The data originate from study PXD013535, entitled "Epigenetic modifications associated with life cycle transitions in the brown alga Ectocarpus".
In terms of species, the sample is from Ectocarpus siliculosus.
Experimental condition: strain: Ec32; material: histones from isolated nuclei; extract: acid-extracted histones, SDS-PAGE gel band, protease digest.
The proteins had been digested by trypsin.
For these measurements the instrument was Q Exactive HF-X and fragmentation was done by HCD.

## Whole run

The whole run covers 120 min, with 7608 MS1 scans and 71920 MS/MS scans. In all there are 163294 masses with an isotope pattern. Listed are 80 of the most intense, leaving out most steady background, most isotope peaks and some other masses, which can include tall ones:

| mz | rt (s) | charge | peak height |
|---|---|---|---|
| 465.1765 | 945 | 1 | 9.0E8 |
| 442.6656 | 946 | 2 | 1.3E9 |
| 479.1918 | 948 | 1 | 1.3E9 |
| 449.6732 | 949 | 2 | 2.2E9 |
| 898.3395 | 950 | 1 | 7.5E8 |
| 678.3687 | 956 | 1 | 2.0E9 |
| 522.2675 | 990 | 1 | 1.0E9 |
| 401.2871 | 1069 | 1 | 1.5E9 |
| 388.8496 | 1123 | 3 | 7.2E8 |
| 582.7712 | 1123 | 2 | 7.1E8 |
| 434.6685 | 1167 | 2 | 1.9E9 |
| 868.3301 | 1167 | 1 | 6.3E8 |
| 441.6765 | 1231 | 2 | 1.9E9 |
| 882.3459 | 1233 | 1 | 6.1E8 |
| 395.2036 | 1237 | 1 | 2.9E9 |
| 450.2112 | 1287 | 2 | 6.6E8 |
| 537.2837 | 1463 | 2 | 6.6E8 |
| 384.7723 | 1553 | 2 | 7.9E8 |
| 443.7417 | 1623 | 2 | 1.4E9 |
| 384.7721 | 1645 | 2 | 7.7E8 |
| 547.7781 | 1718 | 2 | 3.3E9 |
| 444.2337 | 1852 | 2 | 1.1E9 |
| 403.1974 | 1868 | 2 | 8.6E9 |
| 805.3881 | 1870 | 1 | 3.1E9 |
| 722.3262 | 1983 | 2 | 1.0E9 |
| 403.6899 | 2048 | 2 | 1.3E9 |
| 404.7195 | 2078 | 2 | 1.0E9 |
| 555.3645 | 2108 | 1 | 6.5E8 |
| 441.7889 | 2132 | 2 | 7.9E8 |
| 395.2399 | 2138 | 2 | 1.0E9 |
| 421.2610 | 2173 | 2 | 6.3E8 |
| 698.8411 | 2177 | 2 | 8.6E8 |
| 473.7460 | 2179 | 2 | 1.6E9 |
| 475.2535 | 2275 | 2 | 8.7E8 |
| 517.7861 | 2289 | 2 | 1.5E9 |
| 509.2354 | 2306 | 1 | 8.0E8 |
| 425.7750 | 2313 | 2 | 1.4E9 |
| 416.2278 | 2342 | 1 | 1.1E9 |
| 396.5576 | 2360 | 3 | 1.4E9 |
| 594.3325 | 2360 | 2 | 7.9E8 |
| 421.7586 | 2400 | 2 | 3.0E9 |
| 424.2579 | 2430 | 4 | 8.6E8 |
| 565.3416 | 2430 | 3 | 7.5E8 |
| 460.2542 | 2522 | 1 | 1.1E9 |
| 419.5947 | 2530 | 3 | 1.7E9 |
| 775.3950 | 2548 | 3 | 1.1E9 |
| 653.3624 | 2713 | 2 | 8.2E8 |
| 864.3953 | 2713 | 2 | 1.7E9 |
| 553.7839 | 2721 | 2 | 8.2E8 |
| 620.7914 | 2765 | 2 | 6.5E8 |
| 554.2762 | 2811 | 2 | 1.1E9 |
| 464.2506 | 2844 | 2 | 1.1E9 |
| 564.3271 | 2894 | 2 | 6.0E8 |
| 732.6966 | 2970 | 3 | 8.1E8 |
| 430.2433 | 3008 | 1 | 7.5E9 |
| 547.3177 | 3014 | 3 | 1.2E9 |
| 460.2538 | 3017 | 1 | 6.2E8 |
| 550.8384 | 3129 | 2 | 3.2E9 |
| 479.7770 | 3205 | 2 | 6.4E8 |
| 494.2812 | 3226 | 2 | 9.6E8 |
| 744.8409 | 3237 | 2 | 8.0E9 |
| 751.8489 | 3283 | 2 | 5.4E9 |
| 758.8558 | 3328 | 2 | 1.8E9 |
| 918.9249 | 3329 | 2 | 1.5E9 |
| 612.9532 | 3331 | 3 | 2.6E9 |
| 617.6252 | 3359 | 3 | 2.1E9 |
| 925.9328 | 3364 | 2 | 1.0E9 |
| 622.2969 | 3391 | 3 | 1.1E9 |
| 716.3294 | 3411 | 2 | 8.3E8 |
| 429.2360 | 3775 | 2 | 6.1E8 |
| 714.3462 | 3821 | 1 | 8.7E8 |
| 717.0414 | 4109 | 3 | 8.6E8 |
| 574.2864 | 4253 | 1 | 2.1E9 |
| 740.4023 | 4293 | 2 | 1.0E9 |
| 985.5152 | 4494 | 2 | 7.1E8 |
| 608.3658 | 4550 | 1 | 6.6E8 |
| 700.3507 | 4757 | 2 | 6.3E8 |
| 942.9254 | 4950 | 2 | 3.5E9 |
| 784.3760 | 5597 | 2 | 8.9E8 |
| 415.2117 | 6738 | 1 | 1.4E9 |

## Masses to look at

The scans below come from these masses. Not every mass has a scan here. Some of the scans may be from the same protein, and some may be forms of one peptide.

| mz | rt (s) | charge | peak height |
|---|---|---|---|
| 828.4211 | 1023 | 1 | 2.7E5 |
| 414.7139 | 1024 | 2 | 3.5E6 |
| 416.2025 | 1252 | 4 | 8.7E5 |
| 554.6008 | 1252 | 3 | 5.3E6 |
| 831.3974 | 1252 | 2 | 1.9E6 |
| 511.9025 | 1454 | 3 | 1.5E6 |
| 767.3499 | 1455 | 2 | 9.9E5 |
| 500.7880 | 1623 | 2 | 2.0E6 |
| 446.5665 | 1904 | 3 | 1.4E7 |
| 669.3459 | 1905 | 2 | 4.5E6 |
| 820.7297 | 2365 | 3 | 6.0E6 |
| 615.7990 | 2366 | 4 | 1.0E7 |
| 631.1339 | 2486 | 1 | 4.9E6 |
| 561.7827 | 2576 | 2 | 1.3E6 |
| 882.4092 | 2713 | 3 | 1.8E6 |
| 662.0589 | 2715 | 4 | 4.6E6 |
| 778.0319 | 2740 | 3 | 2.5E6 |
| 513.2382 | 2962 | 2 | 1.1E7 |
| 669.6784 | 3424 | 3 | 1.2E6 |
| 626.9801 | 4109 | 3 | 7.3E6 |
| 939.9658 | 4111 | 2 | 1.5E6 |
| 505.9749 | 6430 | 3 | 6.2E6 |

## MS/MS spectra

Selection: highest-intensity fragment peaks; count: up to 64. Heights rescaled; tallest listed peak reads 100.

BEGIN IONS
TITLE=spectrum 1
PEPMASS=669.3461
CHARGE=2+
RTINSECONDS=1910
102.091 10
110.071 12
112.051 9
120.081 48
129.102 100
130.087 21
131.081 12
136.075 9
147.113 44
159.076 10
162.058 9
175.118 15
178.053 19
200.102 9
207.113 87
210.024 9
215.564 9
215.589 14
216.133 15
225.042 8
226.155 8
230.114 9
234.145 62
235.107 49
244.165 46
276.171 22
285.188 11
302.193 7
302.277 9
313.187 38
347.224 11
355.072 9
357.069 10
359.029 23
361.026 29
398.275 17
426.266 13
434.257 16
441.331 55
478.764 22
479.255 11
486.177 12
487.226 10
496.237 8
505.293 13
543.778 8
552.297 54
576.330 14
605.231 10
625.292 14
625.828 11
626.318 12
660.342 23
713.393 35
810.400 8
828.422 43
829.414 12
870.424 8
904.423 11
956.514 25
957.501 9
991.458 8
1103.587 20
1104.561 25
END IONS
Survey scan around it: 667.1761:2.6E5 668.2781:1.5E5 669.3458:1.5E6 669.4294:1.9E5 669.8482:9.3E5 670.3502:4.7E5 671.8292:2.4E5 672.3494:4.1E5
Sequence: SFFKDHAASLSK
Match probability: 0.99
Protein: transketolase (Esi_0002_0327, D7FQF5)
Annotated peaks: 147.113 y1, 234.145 y2, 347.224 y3, 434.257 y4, 505.293 y5, 576.330 y6, 713.393 y7, 828.422 y8, 956.514 y9, 478.764 y9++, 1103.587 y10, 552.297 y10++, 625.828 y11++, 235.107 b2, 625.292 b5, 904.423 b8, 991.458 b9, 496.237 b9++, 1104.561 b10, 129.102 y1-H2O, 130.087 y1-NH3, 216.133 y2-H2O, 810.400 y8-H2O, 487.226 b9-H2O++, 543.778 b10-H2O++, 207.113 a2, 660.342 p-H2O++, 131.081 int. AS-CO, 159.076 int. AS, 230.114 int. AAS, 276.171 int. FK, 110.071 immonium H, 120.081 immonium F

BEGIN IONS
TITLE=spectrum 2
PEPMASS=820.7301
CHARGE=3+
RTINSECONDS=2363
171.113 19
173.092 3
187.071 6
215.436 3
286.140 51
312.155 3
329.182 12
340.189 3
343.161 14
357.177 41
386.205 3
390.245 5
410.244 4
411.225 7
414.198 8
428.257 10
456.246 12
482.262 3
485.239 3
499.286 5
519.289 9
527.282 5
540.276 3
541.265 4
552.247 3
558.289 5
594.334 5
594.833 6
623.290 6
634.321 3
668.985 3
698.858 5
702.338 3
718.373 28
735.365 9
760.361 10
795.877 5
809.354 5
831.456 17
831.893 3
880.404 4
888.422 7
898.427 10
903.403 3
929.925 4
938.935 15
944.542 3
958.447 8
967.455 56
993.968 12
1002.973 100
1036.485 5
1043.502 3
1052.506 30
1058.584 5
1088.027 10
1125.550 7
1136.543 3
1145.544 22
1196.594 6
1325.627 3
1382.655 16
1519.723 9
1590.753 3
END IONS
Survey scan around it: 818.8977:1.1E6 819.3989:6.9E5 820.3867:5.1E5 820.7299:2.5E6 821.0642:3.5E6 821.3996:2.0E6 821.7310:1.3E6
Sequence: GIDAVAGTNAAHGEAGVAYTDESRK
Match probability: 0.99
Protein: transketolase (Esi_0002_0327, D7FQF5)
Annotated peaks: 390.245 y3, 519.289 y4, 634.321 y5, 735.365 y6, 898.427 y7, 485.239 y8++, 1125.550 y10, 1196.594 y11, 1325.627 y12, 1382.655 y13, 1519.723 y14, 760.361 y14++, 1590.753 y15, 795.877 y15++, 888.422 y17++, 938.935 y18++, 967.455 y19++, 1002.973 y20++, 1052.506 y21++, 1088.027 y22++, 1145.544 y23++, 171.113 b2, 286.140 b3, 357.177 b4, 456.246 b5, 527.282 b6, 958.447 y19-H2O++, 993.968 y20-H2O++, 1043.502 y21-H2O++, 1136.543 y23-H2O++, 329.182 a4, 499.286 a6, 187.071 int. DA

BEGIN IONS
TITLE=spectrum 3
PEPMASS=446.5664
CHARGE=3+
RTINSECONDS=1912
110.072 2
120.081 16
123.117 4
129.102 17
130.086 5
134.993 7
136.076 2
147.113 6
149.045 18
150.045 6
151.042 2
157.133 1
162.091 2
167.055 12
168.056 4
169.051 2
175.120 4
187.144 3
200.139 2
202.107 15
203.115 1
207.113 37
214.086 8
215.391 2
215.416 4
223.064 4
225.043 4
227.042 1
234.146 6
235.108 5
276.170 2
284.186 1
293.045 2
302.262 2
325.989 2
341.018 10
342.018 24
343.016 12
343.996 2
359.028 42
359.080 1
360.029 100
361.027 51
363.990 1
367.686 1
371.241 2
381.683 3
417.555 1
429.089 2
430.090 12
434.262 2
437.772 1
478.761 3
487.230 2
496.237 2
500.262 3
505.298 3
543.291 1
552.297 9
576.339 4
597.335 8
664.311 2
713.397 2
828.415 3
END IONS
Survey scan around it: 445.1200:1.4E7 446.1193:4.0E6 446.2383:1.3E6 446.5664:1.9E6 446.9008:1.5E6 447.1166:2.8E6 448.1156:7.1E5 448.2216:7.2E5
Same neutral mass as scan 1, at another charge and at about the same time. Shared peaks include scan 1's y2, y4, y5, y6, y7, y8, y9++ and y10++.
Sequence: SFFKDHAASLSK
Match probability: 0.99
Protein: transketolase (Esi_0002_0327, D7FQF5)
Annotated peaks: 147.113 y1, 234.146 y2, 434.262 y4, 505.298 y5, 576.339 y6, 713.397 y7, 828.415 y8, 478.761 y9++, 552.297 y10++, 417.555 y11+++, 235.108 b2, 381.683 b6++, 496.237 b9++, 129.102 y1-H2O, 130.086 y1-NH3, 543.291 y10-H2O++, 487.230 b9-H2O++, 207.113 a2, 110.072 immonium H, 120.081 immonium F

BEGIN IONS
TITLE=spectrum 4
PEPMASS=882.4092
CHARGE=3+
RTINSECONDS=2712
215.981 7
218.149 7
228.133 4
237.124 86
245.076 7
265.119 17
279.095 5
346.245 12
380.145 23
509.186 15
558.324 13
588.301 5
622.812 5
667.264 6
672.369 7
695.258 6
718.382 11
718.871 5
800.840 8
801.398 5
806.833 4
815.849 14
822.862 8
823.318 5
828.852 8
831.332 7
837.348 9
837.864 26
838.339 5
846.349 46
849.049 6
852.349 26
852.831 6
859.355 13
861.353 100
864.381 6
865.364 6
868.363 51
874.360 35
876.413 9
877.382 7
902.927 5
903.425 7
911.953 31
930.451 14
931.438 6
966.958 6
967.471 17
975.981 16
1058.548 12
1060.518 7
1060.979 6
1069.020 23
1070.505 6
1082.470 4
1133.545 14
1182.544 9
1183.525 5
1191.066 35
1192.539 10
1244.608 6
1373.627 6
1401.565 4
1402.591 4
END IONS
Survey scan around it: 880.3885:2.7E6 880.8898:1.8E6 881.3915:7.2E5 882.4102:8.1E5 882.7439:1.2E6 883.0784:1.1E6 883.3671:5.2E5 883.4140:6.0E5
Sequence: TYDEWQGTYKEWKEENPDKAK
Match probability: 0.99
Protein: transketolase (Esi_0002_0327, D7FQF5)
Annotated peaks: 218.149 y2, 346.245 y3, 558.324 y5, 672.369 y6, 801.398 y7, 930.451 y8, 1058.548 y9, 1244.608 y10, 622.812 y10++, 911.953 y15++, 975.981 y16++, 1069.020 y17++, 1133.545 y18++, 1191.066 y19++, 265.119 b2, 380.145 b3, 509.186 b4, 695.258 b5, 823.318 b6, 903.425 y15-NH3++, 967.471 y16-NH3++, 1060.518 y17-NH3++, 1182.544 y19-NH3++, 237.124 a2, 876.413 p-H2O+++, 245.076 int. DE, 279.095 int. YD

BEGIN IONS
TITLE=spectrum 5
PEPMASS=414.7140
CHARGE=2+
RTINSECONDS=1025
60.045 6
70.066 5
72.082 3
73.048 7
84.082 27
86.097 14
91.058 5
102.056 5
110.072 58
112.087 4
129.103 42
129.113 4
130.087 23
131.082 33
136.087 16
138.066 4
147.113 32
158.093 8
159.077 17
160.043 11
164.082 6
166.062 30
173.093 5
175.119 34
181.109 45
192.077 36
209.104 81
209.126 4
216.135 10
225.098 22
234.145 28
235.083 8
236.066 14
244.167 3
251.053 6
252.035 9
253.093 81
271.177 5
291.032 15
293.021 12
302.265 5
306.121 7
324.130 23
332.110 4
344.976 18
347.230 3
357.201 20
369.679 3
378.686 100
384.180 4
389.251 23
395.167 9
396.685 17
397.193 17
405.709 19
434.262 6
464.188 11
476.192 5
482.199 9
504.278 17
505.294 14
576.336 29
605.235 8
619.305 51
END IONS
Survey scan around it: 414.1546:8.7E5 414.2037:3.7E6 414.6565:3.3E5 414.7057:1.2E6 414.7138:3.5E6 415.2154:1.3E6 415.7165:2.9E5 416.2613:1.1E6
Against scan 3, the neutral mass is about 509.26 Da lighter. Shared peaks include scan 3's y1, y2, y4, y5 and y6.
Sequence: DHAASLSK
Match probability: 0.99
Protein: transketolase (Esi_0002_0327, D7FQF5)
Annotated peaks: 147.113 y1, 234.145 y2, 347.230 y3, 434.262 y4, 505.294 y5, 576.336 y6, 357.201 y7++, 253.093 b2, 324.130 b3, 395.167 b4, 482.199 b5, 129.103 y1-H2O, 130.087 y1-NH3, 216.135 y2-H2O, 235.083 b2-H2O, 306.121 b3-H2O, 464.188 b5-H2O, 225.098 a2, 405.709 p-H2O++, 60.045 immonium S, 84.082 immonium K-NH3, 86.097 immonium L/I, 110.072 immonium H

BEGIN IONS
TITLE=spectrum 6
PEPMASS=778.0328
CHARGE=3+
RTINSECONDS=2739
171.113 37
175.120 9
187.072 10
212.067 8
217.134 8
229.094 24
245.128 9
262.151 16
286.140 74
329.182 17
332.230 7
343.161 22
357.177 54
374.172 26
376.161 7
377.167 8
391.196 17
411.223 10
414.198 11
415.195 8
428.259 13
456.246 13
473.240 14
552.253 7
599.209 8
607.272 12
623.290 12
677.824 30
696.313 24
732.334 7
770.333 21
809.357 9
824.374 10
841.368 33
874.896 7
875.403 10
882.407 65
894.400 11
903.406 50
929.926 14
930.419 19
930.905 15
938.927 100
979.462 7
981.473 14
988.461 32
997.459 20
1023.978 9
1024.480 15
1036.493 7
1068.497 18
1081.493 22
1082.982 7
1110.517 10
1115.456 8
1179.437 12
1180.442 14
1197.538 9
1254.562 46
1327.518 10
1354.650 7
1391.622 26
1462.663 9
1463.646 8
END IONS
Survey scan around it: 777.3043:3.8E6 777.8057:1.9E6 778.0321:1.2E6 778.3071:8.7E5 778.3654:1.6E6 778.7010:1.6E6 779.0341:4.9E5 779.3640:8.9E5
Relative to scan 2, the neutral mass is about 128.09 Da lighter. Recurring here: scan 2's b2, b3, b4 and b5. Moved by the same mass: that scan's y3 to 262.151 (y2 here), y4 to 391.196 (y3 here), y6 to 607.272 (y5 here), y7 to 770.333 (y6 here), y10 to 997.459 (y9 here).
Sequence: GIDAVAGTNAAHGEAGVAYTDESR
Match probability: 0.99
Protein: transketolase (Esi_0002_0327, D7FQF5)
Annotated peaks: 175.120 y1, 262.151 y2, 391.196 y3, 607.272 y5, 770.333 y6, 841.368 y7, 997.459 y9, 1068.497 y10, 1197.538 y11, 1254.562 y12, 1391.622 y13, 696.313 y13++, 1462.663 y14, 824.374 y16++, 874.896 y17++, 903.406 y18++, 938.927 y19++, 988.461 y20++, 1023.978 y21++, 1081.493 y22++, 171.113 b2, 286.140 b3, 357.177 b4, 456.246 b5, 374.172 y3-NH3, 894.400 y18-H2O++, 929.926 y19-H2O++, 930.419 y19-NH3++, 329.182 a4, 187.072 int. DA, 875.403 y17++ M+1, 1024.480 y21++ M+1

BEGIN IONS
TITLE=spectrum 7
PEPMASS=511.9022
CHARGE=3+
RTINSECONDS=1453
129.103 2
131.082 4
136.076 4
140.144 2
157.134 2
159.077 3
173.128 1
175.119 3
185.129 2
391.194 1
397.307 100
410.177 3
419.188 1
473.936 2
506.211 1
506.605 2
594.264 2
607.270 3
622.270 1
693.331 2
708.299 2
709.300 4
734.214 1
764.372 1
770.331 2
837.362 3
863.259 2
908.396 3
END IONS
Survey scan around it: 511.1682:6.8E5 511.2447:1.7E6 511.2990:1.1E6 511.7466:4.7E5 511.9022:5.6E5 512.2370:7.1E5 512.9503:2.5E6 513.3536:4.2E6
Against scan 6, the neutral mass is about 798.39 Da lighter. The peaks in common include scan 6's y1, y3, y5 and y6.
Sequence: AAHGEAGVAYTDESR
Match probability: 0.90
Protein: transketolase (Esi_0002_0327, D7FQF5)
Annotated peaks: 175.119 y1, 391.194 y3, 607.270 y5, 770.331 y6, 594.264 b7, 693.331 b8, 764.372 b9, 136.076 immonium Y

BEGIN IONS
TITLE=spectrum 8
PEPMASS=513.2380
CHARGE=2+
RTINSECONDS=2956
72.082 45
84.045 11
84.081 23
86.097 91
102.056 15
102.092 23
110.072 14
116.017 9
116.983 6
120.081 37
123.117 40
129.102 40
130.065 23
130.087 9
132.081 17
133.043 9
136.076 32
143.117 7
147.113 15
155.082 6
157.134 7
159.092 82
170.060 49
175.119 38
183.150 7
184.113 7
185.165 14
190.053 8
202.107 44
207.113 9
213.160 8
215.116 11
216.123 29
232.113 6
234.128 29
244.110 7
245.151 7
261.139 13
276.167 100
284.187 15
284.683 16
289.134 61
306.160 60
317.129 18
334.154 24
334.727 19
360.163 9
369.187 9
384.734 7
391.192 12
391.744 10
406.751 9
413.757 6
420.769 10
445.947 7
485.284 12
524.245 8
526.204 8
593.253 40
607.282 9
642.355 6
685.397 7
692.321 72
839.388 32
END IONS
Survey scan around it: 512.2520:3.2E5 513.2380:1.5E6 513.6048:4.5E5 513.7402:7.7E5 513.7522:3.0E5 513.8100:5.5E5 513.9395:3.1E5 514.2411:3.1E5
Sequence: WFVSDDTR
Match probability: 0.99
Protein: transketolase (Esi_0002_0327, D7FQF5)
Annotated peaks: 175.119 y1, 276.167 y2, 391.192 y3, 593.253 y5, 692.321 y6, 839.388 y7, 334.154 b2, 306.160 a2, 72.082 immonium V, 120.081 immonium F, 159.092 immonium W

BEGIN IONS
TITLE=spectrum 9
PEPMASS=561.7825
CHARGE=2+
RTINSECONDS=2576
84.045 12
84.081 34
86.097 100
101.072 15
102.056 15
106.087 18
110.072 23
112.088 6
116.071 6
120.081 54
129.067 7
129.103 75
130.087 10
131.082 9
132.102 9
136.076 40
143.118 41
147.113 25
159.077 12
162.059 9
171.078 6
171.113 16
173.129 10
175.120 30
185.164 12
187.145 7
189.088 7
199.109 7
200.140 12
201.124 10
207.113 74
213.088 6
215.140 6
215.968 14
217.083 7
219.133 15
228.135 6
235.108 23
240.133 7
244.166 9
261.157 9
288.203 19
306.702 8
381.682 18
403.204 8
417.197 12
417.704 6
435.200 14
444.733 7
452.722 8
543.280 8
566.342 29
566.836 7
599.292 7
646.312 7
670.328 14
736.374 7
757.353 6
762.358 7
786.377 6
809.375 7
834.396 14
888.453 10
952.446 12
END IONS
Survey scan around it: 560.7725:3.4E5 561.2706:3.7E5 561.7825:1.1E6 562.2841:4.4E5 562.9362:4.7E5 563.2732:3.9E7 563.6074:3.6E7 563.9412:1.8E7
Sequence: SFFKDHAASL
Match probability: 0.50
Protein: transketolase (Esi_0002_0327, D7FQF5), if the peptide is right
Annotated peaks: 132.102 y1, 219.133 y2, 888.453 y8, 444.733 y8++, 235.108 b2, 762.358 b6, 381.682 b6++, 417.197 b7++, 452.722 b8++, 201.124 y2-H2O, 207.113 a2, 84.081 immonium K-NH3, 86.097 immonium L/I, 110.072 immonium H, 120.081 immonium F

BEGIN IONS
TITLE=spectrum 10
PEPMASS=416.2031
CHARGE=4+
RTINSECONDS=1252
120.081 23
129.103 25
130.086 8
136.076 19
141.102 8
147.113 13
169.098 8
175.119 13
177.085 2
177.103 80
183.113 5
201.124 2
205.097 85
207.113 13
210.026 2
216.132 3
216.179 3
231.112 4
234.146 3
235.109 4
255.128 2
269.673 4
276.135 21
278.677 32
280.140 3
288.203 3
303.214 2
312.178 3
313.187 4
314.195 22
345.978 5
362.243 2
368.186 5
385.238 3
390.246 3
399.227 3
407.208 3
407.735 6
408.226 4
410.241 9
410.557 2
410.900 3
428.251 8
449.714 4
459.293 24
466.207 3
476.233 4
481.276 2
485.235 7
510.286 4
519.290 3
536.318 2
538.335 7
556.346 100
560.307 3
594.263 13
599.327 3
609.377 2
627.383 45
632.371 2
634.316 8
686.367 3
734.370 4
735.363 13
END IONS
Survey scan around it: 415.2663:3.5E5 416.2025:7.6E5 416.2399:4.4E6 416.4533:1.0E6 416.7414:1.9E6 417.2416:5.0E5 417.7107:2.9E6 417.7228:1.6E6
Compared with scan 7, this peptide measures about 128.10 Da heavier. Recurring here: that scan's b7. Shifted by that mass: that scan's y1 to 303.214 (y2 here), y3 to 519.290 (y4 here), y5 to 735.363 (y6 here).
Sequence: AAHGEAGVAYTDESRK
Match probability: 0.90
Protein: transketolase (Esi_0002_0327, D7FQF5)
Annotated peaks: 147.113 y1, 303.214 y2, 390.246 y3, 519.290 y4, 634.316 y5, 735.363 y6, 368.186 y6++, 449.714 y7++, 485.235 y8++, 280.140 b3, 466.207 b5, 594.263 b7, 129.103 y1-H2O, 130.086 y1-NH3, 476.233 y8-H2O++, 136.076 immonium Y

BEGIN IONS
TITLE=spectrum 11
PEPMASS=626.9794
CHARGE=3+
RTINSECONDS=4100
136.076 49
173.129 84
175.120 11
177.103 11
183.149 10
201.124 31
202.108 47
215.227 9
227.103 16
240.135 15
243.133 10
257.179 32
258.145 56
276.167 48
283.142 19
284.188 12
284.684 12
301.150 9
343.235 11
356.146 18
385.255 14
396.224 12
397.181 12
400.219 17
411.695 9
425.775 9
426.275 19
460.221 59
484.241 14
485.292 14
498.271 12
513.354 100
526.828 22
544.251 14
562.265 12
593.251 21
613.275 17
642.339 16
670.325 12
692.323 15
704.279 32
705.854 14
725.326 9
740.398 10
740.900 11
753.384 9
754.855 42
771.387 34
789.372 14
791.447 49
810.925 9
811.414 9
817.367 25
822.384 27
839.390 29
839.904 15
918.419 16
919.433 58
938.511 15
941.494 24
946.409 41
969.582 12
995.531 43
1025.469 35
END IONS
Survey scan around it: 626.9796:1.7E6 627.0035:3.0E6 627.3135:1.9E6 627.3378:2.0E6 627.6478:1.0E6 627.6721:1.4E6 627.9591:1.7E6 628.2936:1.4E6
Relative to scan 8, this peptide measures about 853.45 Da heavier. Shared peaks include scan 8's y1, y2, y5, y6 and y7.
Sequence: SIGLPEEKWFVSDDTR
Match probability: 0.99
Protein: transketolase (Esi_0002_0327, D7FQF5)
Annotated peaks: 175.120 y1, 276.167 y2, 593.251 y5, 692.323 y6, 839.390 y7, 1025.469 y8, 754.855 y12++, 839.904 y14++, 201.124 b2, 258.145 b3, 240.135 b3-H2O, 173.129 a2, 356.146 int. PEE, 484.241 int. PEEK, 670.325 int. PEEKW
Apparently also in the isolation window: DGKVLEELGFYDPIRK (3+, m/z 627.00): 301.150 b3, 400.219 b4, 513.354 y4, 771.387 b7, 791.447 y6, 938.511 y7, 941.494 b9, 995.531 y8

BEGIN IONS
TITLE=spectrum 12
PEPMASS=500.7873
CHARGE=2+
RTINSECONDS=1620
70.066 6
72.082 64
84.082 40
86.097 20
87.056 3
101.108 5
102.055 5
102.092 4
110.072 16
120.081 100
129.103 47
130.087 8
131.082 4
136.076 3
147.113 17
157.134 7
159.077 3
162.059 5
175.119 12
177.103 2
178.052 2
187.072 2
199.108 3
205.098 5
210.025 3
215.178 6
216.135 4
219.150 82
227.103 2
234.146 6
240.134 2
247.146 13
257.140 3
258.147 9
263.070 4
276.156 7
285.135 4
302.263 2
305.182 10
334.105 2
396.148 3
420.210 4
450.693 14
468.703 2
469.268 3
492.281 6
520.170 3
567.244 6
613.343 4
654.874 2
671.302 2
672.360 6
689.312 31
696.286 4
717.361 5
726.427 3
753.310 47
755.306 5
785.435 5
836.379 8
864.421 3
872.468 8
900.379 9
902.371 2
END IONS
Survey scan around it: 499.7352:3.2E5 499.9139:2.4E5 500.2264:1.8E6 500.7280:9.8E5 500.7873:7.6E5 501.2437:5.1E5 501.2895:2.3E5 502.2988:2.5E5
Sequence: KSIGLPEEK
Match probability: 0.90
Protein: transketolase (Esi_0002_0327, D7FQF5)
Annotated peaks: 147.113 y1, 276.156 y2, 672.360 y6, 785.435 y7, 872.468 y8, 216.135 b2, 129.103 y1-H2O, 130.087 y1-NH3, 258.147 y2-H2O, 199.108 b2-NH3, 101.108 a1, 492.281 p-NH3++, 70.066 immonium P, 84.082 immonium K-NH3, 86.097 immonium L/I, 102.055 immonium E
Apparently also in the isolation window: VFGEM[Oxidation]DASK (2+, m/z 500.23): 234.146 y2, 247.146 b2, 305.182 y3, 420.210 y4, 567.244 y5, 696.286 y6, 753.310 y7, 900.379 y8

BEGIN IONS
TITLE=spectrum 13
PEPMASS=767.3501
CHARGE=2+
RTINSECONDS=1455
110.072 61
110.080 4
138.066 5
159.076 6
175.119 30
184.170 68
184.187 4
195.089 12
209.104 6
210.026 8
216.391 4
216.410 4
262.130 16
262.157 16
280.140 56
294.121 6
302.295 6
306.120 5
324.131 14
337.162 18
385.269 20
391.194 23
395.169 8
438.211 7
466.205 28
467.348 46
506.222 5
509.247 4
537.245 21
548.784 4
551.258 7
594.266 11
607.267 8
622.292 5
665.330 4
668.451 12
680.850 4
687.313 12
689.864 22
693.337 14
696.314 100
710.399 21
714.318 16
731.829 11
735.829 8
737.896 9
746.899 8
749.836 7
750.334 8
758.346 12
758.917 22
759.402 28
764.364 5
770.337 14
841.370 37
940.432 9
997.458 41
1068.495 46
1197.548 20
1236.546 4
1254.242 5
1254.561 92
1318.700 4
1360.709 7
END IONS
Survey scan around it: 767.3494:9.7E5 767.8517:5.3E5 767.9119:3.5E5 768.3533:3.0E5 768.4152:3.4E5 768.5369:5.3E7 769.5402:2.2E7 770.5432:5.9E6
The same neutral mass as scan 7, in a different charge state and at about the same time. The peaks in common include scan 7's b7, b8, b9, y1, y3, y5 and y6.
Sequence: AAHGEAGVAYTDESR
Match probability: 0.99
Protein: transketolase (Esi_0002_0327, D7FQF5)
Annotated peaks: 175.119 y1, 391.194 y3, 506.222 y4, 607.267 y5, 770.337 y6, 841.370 y7, 940.432 y8, 997.458 y9, 1068.495 y10, 1197.548 y11, 1254.561 y12, 696.314 y13++, 731.829 y14++, 280.140 b3, 337.162 b4, 466.205 b5, 537.245 b6, 594.266 b7, 693.337 b8, 764.364 b9, 1236.546 y12-H2O, 687.313 y13-H2O++, 262.130 b3-H2O, 438.211 a5, 509.247 a6, 758.346 p-H2O++, 195.089 int. HG, 209.104 int. AH, 306.120 int. HGE-H2O, 324.131 int. HGE, 395.169 int. AHGE, 110.072 immonium H

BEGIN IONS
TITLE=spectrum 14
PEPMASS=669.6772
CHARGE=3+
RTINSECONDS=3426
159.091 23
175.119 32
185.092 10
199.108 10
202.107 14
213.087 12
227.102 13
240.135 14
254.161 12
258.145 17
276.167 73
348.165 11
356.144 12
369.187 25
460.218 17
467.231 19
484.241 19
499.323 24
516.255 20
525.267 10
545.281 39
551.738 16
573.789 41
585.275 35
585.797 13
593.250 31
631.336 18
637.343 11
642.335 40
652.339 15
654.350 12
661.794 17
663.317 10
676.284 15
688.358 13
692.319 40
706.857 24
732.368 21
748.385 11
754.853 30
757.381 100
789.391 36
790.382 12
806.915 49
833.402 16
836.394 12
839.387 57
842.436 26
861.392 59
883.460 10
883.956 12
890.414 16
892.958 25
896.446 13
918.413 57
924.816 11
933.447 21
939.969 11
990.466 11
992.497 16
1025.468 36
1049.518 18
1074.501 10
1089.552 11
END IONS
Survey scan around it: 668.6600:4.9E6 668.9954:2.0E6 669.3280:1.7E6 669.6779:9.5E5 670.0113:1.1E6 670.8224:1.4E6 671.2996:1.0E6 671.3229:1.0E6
Compared with scan 11, the neutral mass is about 128.09 Da heavier. The peaks in common include scan 11's y1, y2, y5, y6, y7, y8 and y12++.
Sequence: KSIGLPEEKWFVSDDTR
Match probability: 0.99
Protein: transketolase (Esi_0002_0327, D7FQF5)
Annotated peaks: 175.119 y1, 276.167 y2, 593.250 y5, 692.319 y6, 839.387 y7, 1025.468 y8, 754.853 y12++, 896.446 y15++, 939.969 y16++, 499.323 b5, 199.108 b2-NH3, 240.135 int. SIG-H2O, 258.145 int. SIG, 356.144 int. PEE, 484.241 int. PEEK, 159.091 immonium W

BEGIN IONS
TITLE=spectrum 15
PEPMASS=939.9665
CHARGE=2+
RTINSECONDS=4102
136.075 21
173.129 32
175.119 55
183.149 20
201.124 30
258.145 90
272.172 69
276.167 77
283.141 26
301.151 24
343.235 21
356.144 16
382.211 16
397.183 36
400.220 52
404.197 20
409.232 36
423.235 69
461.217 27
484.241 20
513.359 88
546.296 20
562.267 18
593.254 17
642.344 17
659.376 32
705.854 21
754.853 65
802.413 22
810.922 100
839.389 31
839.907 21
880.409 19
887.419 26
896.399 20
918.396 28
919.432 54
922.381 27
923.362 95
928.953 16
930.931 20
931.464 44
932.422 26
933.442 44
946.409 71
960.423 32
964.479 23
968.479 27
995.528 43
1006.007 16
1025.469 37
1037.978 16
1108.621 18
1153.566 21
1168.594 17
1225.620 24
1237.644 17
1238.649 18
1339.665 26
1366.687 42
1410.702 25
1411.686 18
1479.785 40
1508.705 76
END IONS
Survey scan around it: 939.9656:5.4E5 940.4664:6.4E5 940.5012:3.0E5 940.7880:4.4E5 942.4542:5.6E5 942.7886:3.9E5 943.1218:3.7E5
The same neutral mass as scan 11, in a different charge state and at about the same time. Recurring here: that scan's b3, y1, y2, y5, y7, y8, y12++ and y14++.
Sequence: SIGLPEEKWFVSDDTR
Match probability: 0.99
Protein: transketolase (Esi_0002_0327, D7FQF5)
Annotated peaks: 175.119 y1, 276.167 y2, 593.254 y5, 839.389 y7, 1025.469 y8, 1153.566 y9, 1508.705 y12, 754.853 y12++, 839.907 y14++, 201.124 b2, 258.145 b3, 173.129 a2, 356.144 int. PEE, 484.241 int. PEEK
Apparently also in the isolation window: DGKVLEELGFYDPIRK (2+, m/z 940.00): 301.151 b3, 400.220 b4, 642.344 b6, 995.528 y8, 1108.621 y9, 1479.785 y12

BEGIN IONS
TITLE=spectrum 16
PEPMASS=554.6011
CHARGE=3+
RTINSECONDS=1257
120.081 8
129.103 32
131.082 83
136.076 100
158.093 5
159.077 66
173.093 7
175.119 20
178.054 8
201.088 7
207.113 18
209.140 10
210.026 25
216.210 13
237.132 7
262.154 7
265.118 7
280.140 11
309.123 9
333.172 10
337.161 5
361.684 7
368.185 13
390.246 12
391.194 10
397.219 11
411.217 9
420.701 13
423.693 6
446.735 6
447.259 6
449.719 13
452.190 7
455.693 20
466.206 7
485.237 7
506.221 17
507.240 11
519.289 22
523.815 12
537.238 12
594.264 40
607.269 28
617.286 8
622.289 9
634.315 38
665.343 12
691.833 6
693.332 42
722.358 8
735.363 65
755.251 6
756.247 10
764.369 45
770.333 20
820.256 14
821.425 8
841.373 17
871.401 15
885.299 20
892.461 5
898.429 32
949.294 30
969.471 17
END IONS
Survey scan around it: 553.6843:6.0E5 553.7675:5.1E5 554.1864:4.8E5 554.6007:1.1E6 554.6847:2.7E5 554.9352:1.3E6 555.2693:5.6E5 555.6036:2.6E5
Same neutral mass as scan 10, in a different charge state and at about the same time. Recurring here: that scan's b7, y3, y4, y5, y6, y6++, y7++ and y8++.
Sequence: AAHGEAGVAYTDESRK
Match probability: 0.99
Protein: transketolase (Esi_0002_0327, D7FQF5)
Annotated peaks: 390.246 y3, 519.289 y4, 634.315 y5, 735.363 y6, 368.185 y6++, 898.429 y7, 449.719 y7++, 969.471 y8, 485.237 y8++, 691.833 y13++, 507.240 y14+++, 280.140 b3, 337.161 b4, 466.206 b5, 537.238 b6, 594.264 b7, 693.332 b8, 764.369 b9, 129.103 y1-H2O, 617.286 y5-NH3, 173.093 int. EA-CO, 201.088 int. EA, 265.118 int. YT, 136.076 immonium Y

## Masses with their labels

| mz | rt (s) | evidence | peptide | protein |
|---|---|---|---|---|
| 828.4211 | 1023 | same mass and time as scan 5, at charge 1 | DHAASLSK | transketolase (D7FQF5) |
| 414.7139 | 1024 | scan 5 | DHAASLSK | transketolase (D7FQF5) |
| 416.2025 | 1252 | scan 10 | AAHGEAGVAYTDESRK | transketolase (D7FQF5) |
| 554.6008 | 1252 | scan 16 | AAHGEAGVAYTDESRK | transketolase (D7FQF5) |
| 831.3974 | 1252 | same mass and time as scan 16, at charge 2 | AAHGEAGVAYTDESRK | transketolase (D7FQF5) |
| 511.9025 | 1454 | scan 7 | AAHGEAGVAYTDESR | transketolase (D7FQF5) |
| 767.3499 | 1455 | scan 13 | AAHGEAGVAYTDESR | transketolase (D7FQF5) |
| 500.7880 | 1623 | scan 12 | KSIGLPEEK | transketolase (D7FQF5) |
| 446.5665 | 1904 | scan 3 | SFFKDHAASLSK | transketolase (D7FQF5) |
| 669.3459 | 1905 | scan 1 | SFFKDHAASLSK | transketolase (D7FQF5) |
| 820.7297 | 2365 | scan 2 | GIDAVAGTNAAHGEAGVAYTDESRK | transketolase (D7FQF5) |
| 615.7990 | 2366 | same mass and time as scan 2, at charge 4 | GIDAVAGTNAAHGEAGVAYTDESRK | transketolase (D7FQF5) |
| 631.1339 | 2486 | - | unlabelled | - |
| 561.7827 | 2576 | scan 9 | SFFKDHAASL (only a guess) | transketolase (D7FQF5), if the peptide is right |
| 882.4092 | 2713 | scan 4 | TYDEWQGTYKEWKEENPDKAK | transketolase (D7FQF5) |
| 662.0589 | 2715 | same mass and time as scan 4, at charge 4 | TYDEWQGTYKEWKEENPDKAK | transketolase (D7FQF5) |
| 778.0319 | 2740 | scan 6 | GIDAVAGTNAAHGEAGVAYTDESR | transketolase (D7FQF5) |
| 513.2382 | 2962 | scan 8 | WFVSDDTR | transketolase (D7FQF5) |
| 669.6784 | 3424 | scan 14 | KSIGLPEEKWFVSDDTR | transketolase (D7FQF5) |
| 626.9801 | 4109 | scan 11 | SIGLPEEKWFVSDDTR | transketolase (D7FQF5) |
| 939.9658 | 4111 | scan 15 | SIGLPEEKWFVSDDTR | transketolase (D7FQF5) |
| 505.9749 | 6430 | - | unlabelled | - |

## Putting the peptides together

- Scans 1, 2, 3, 4, 5, 6, 7, 8, 10, 11, 12, 13, 14, 15 and 16: 11 peptides of transketolase (Esi_0002_0327, D7FQF5). These scans cover residues 316-389 of its 729 residues. Scan 9 may belong here too.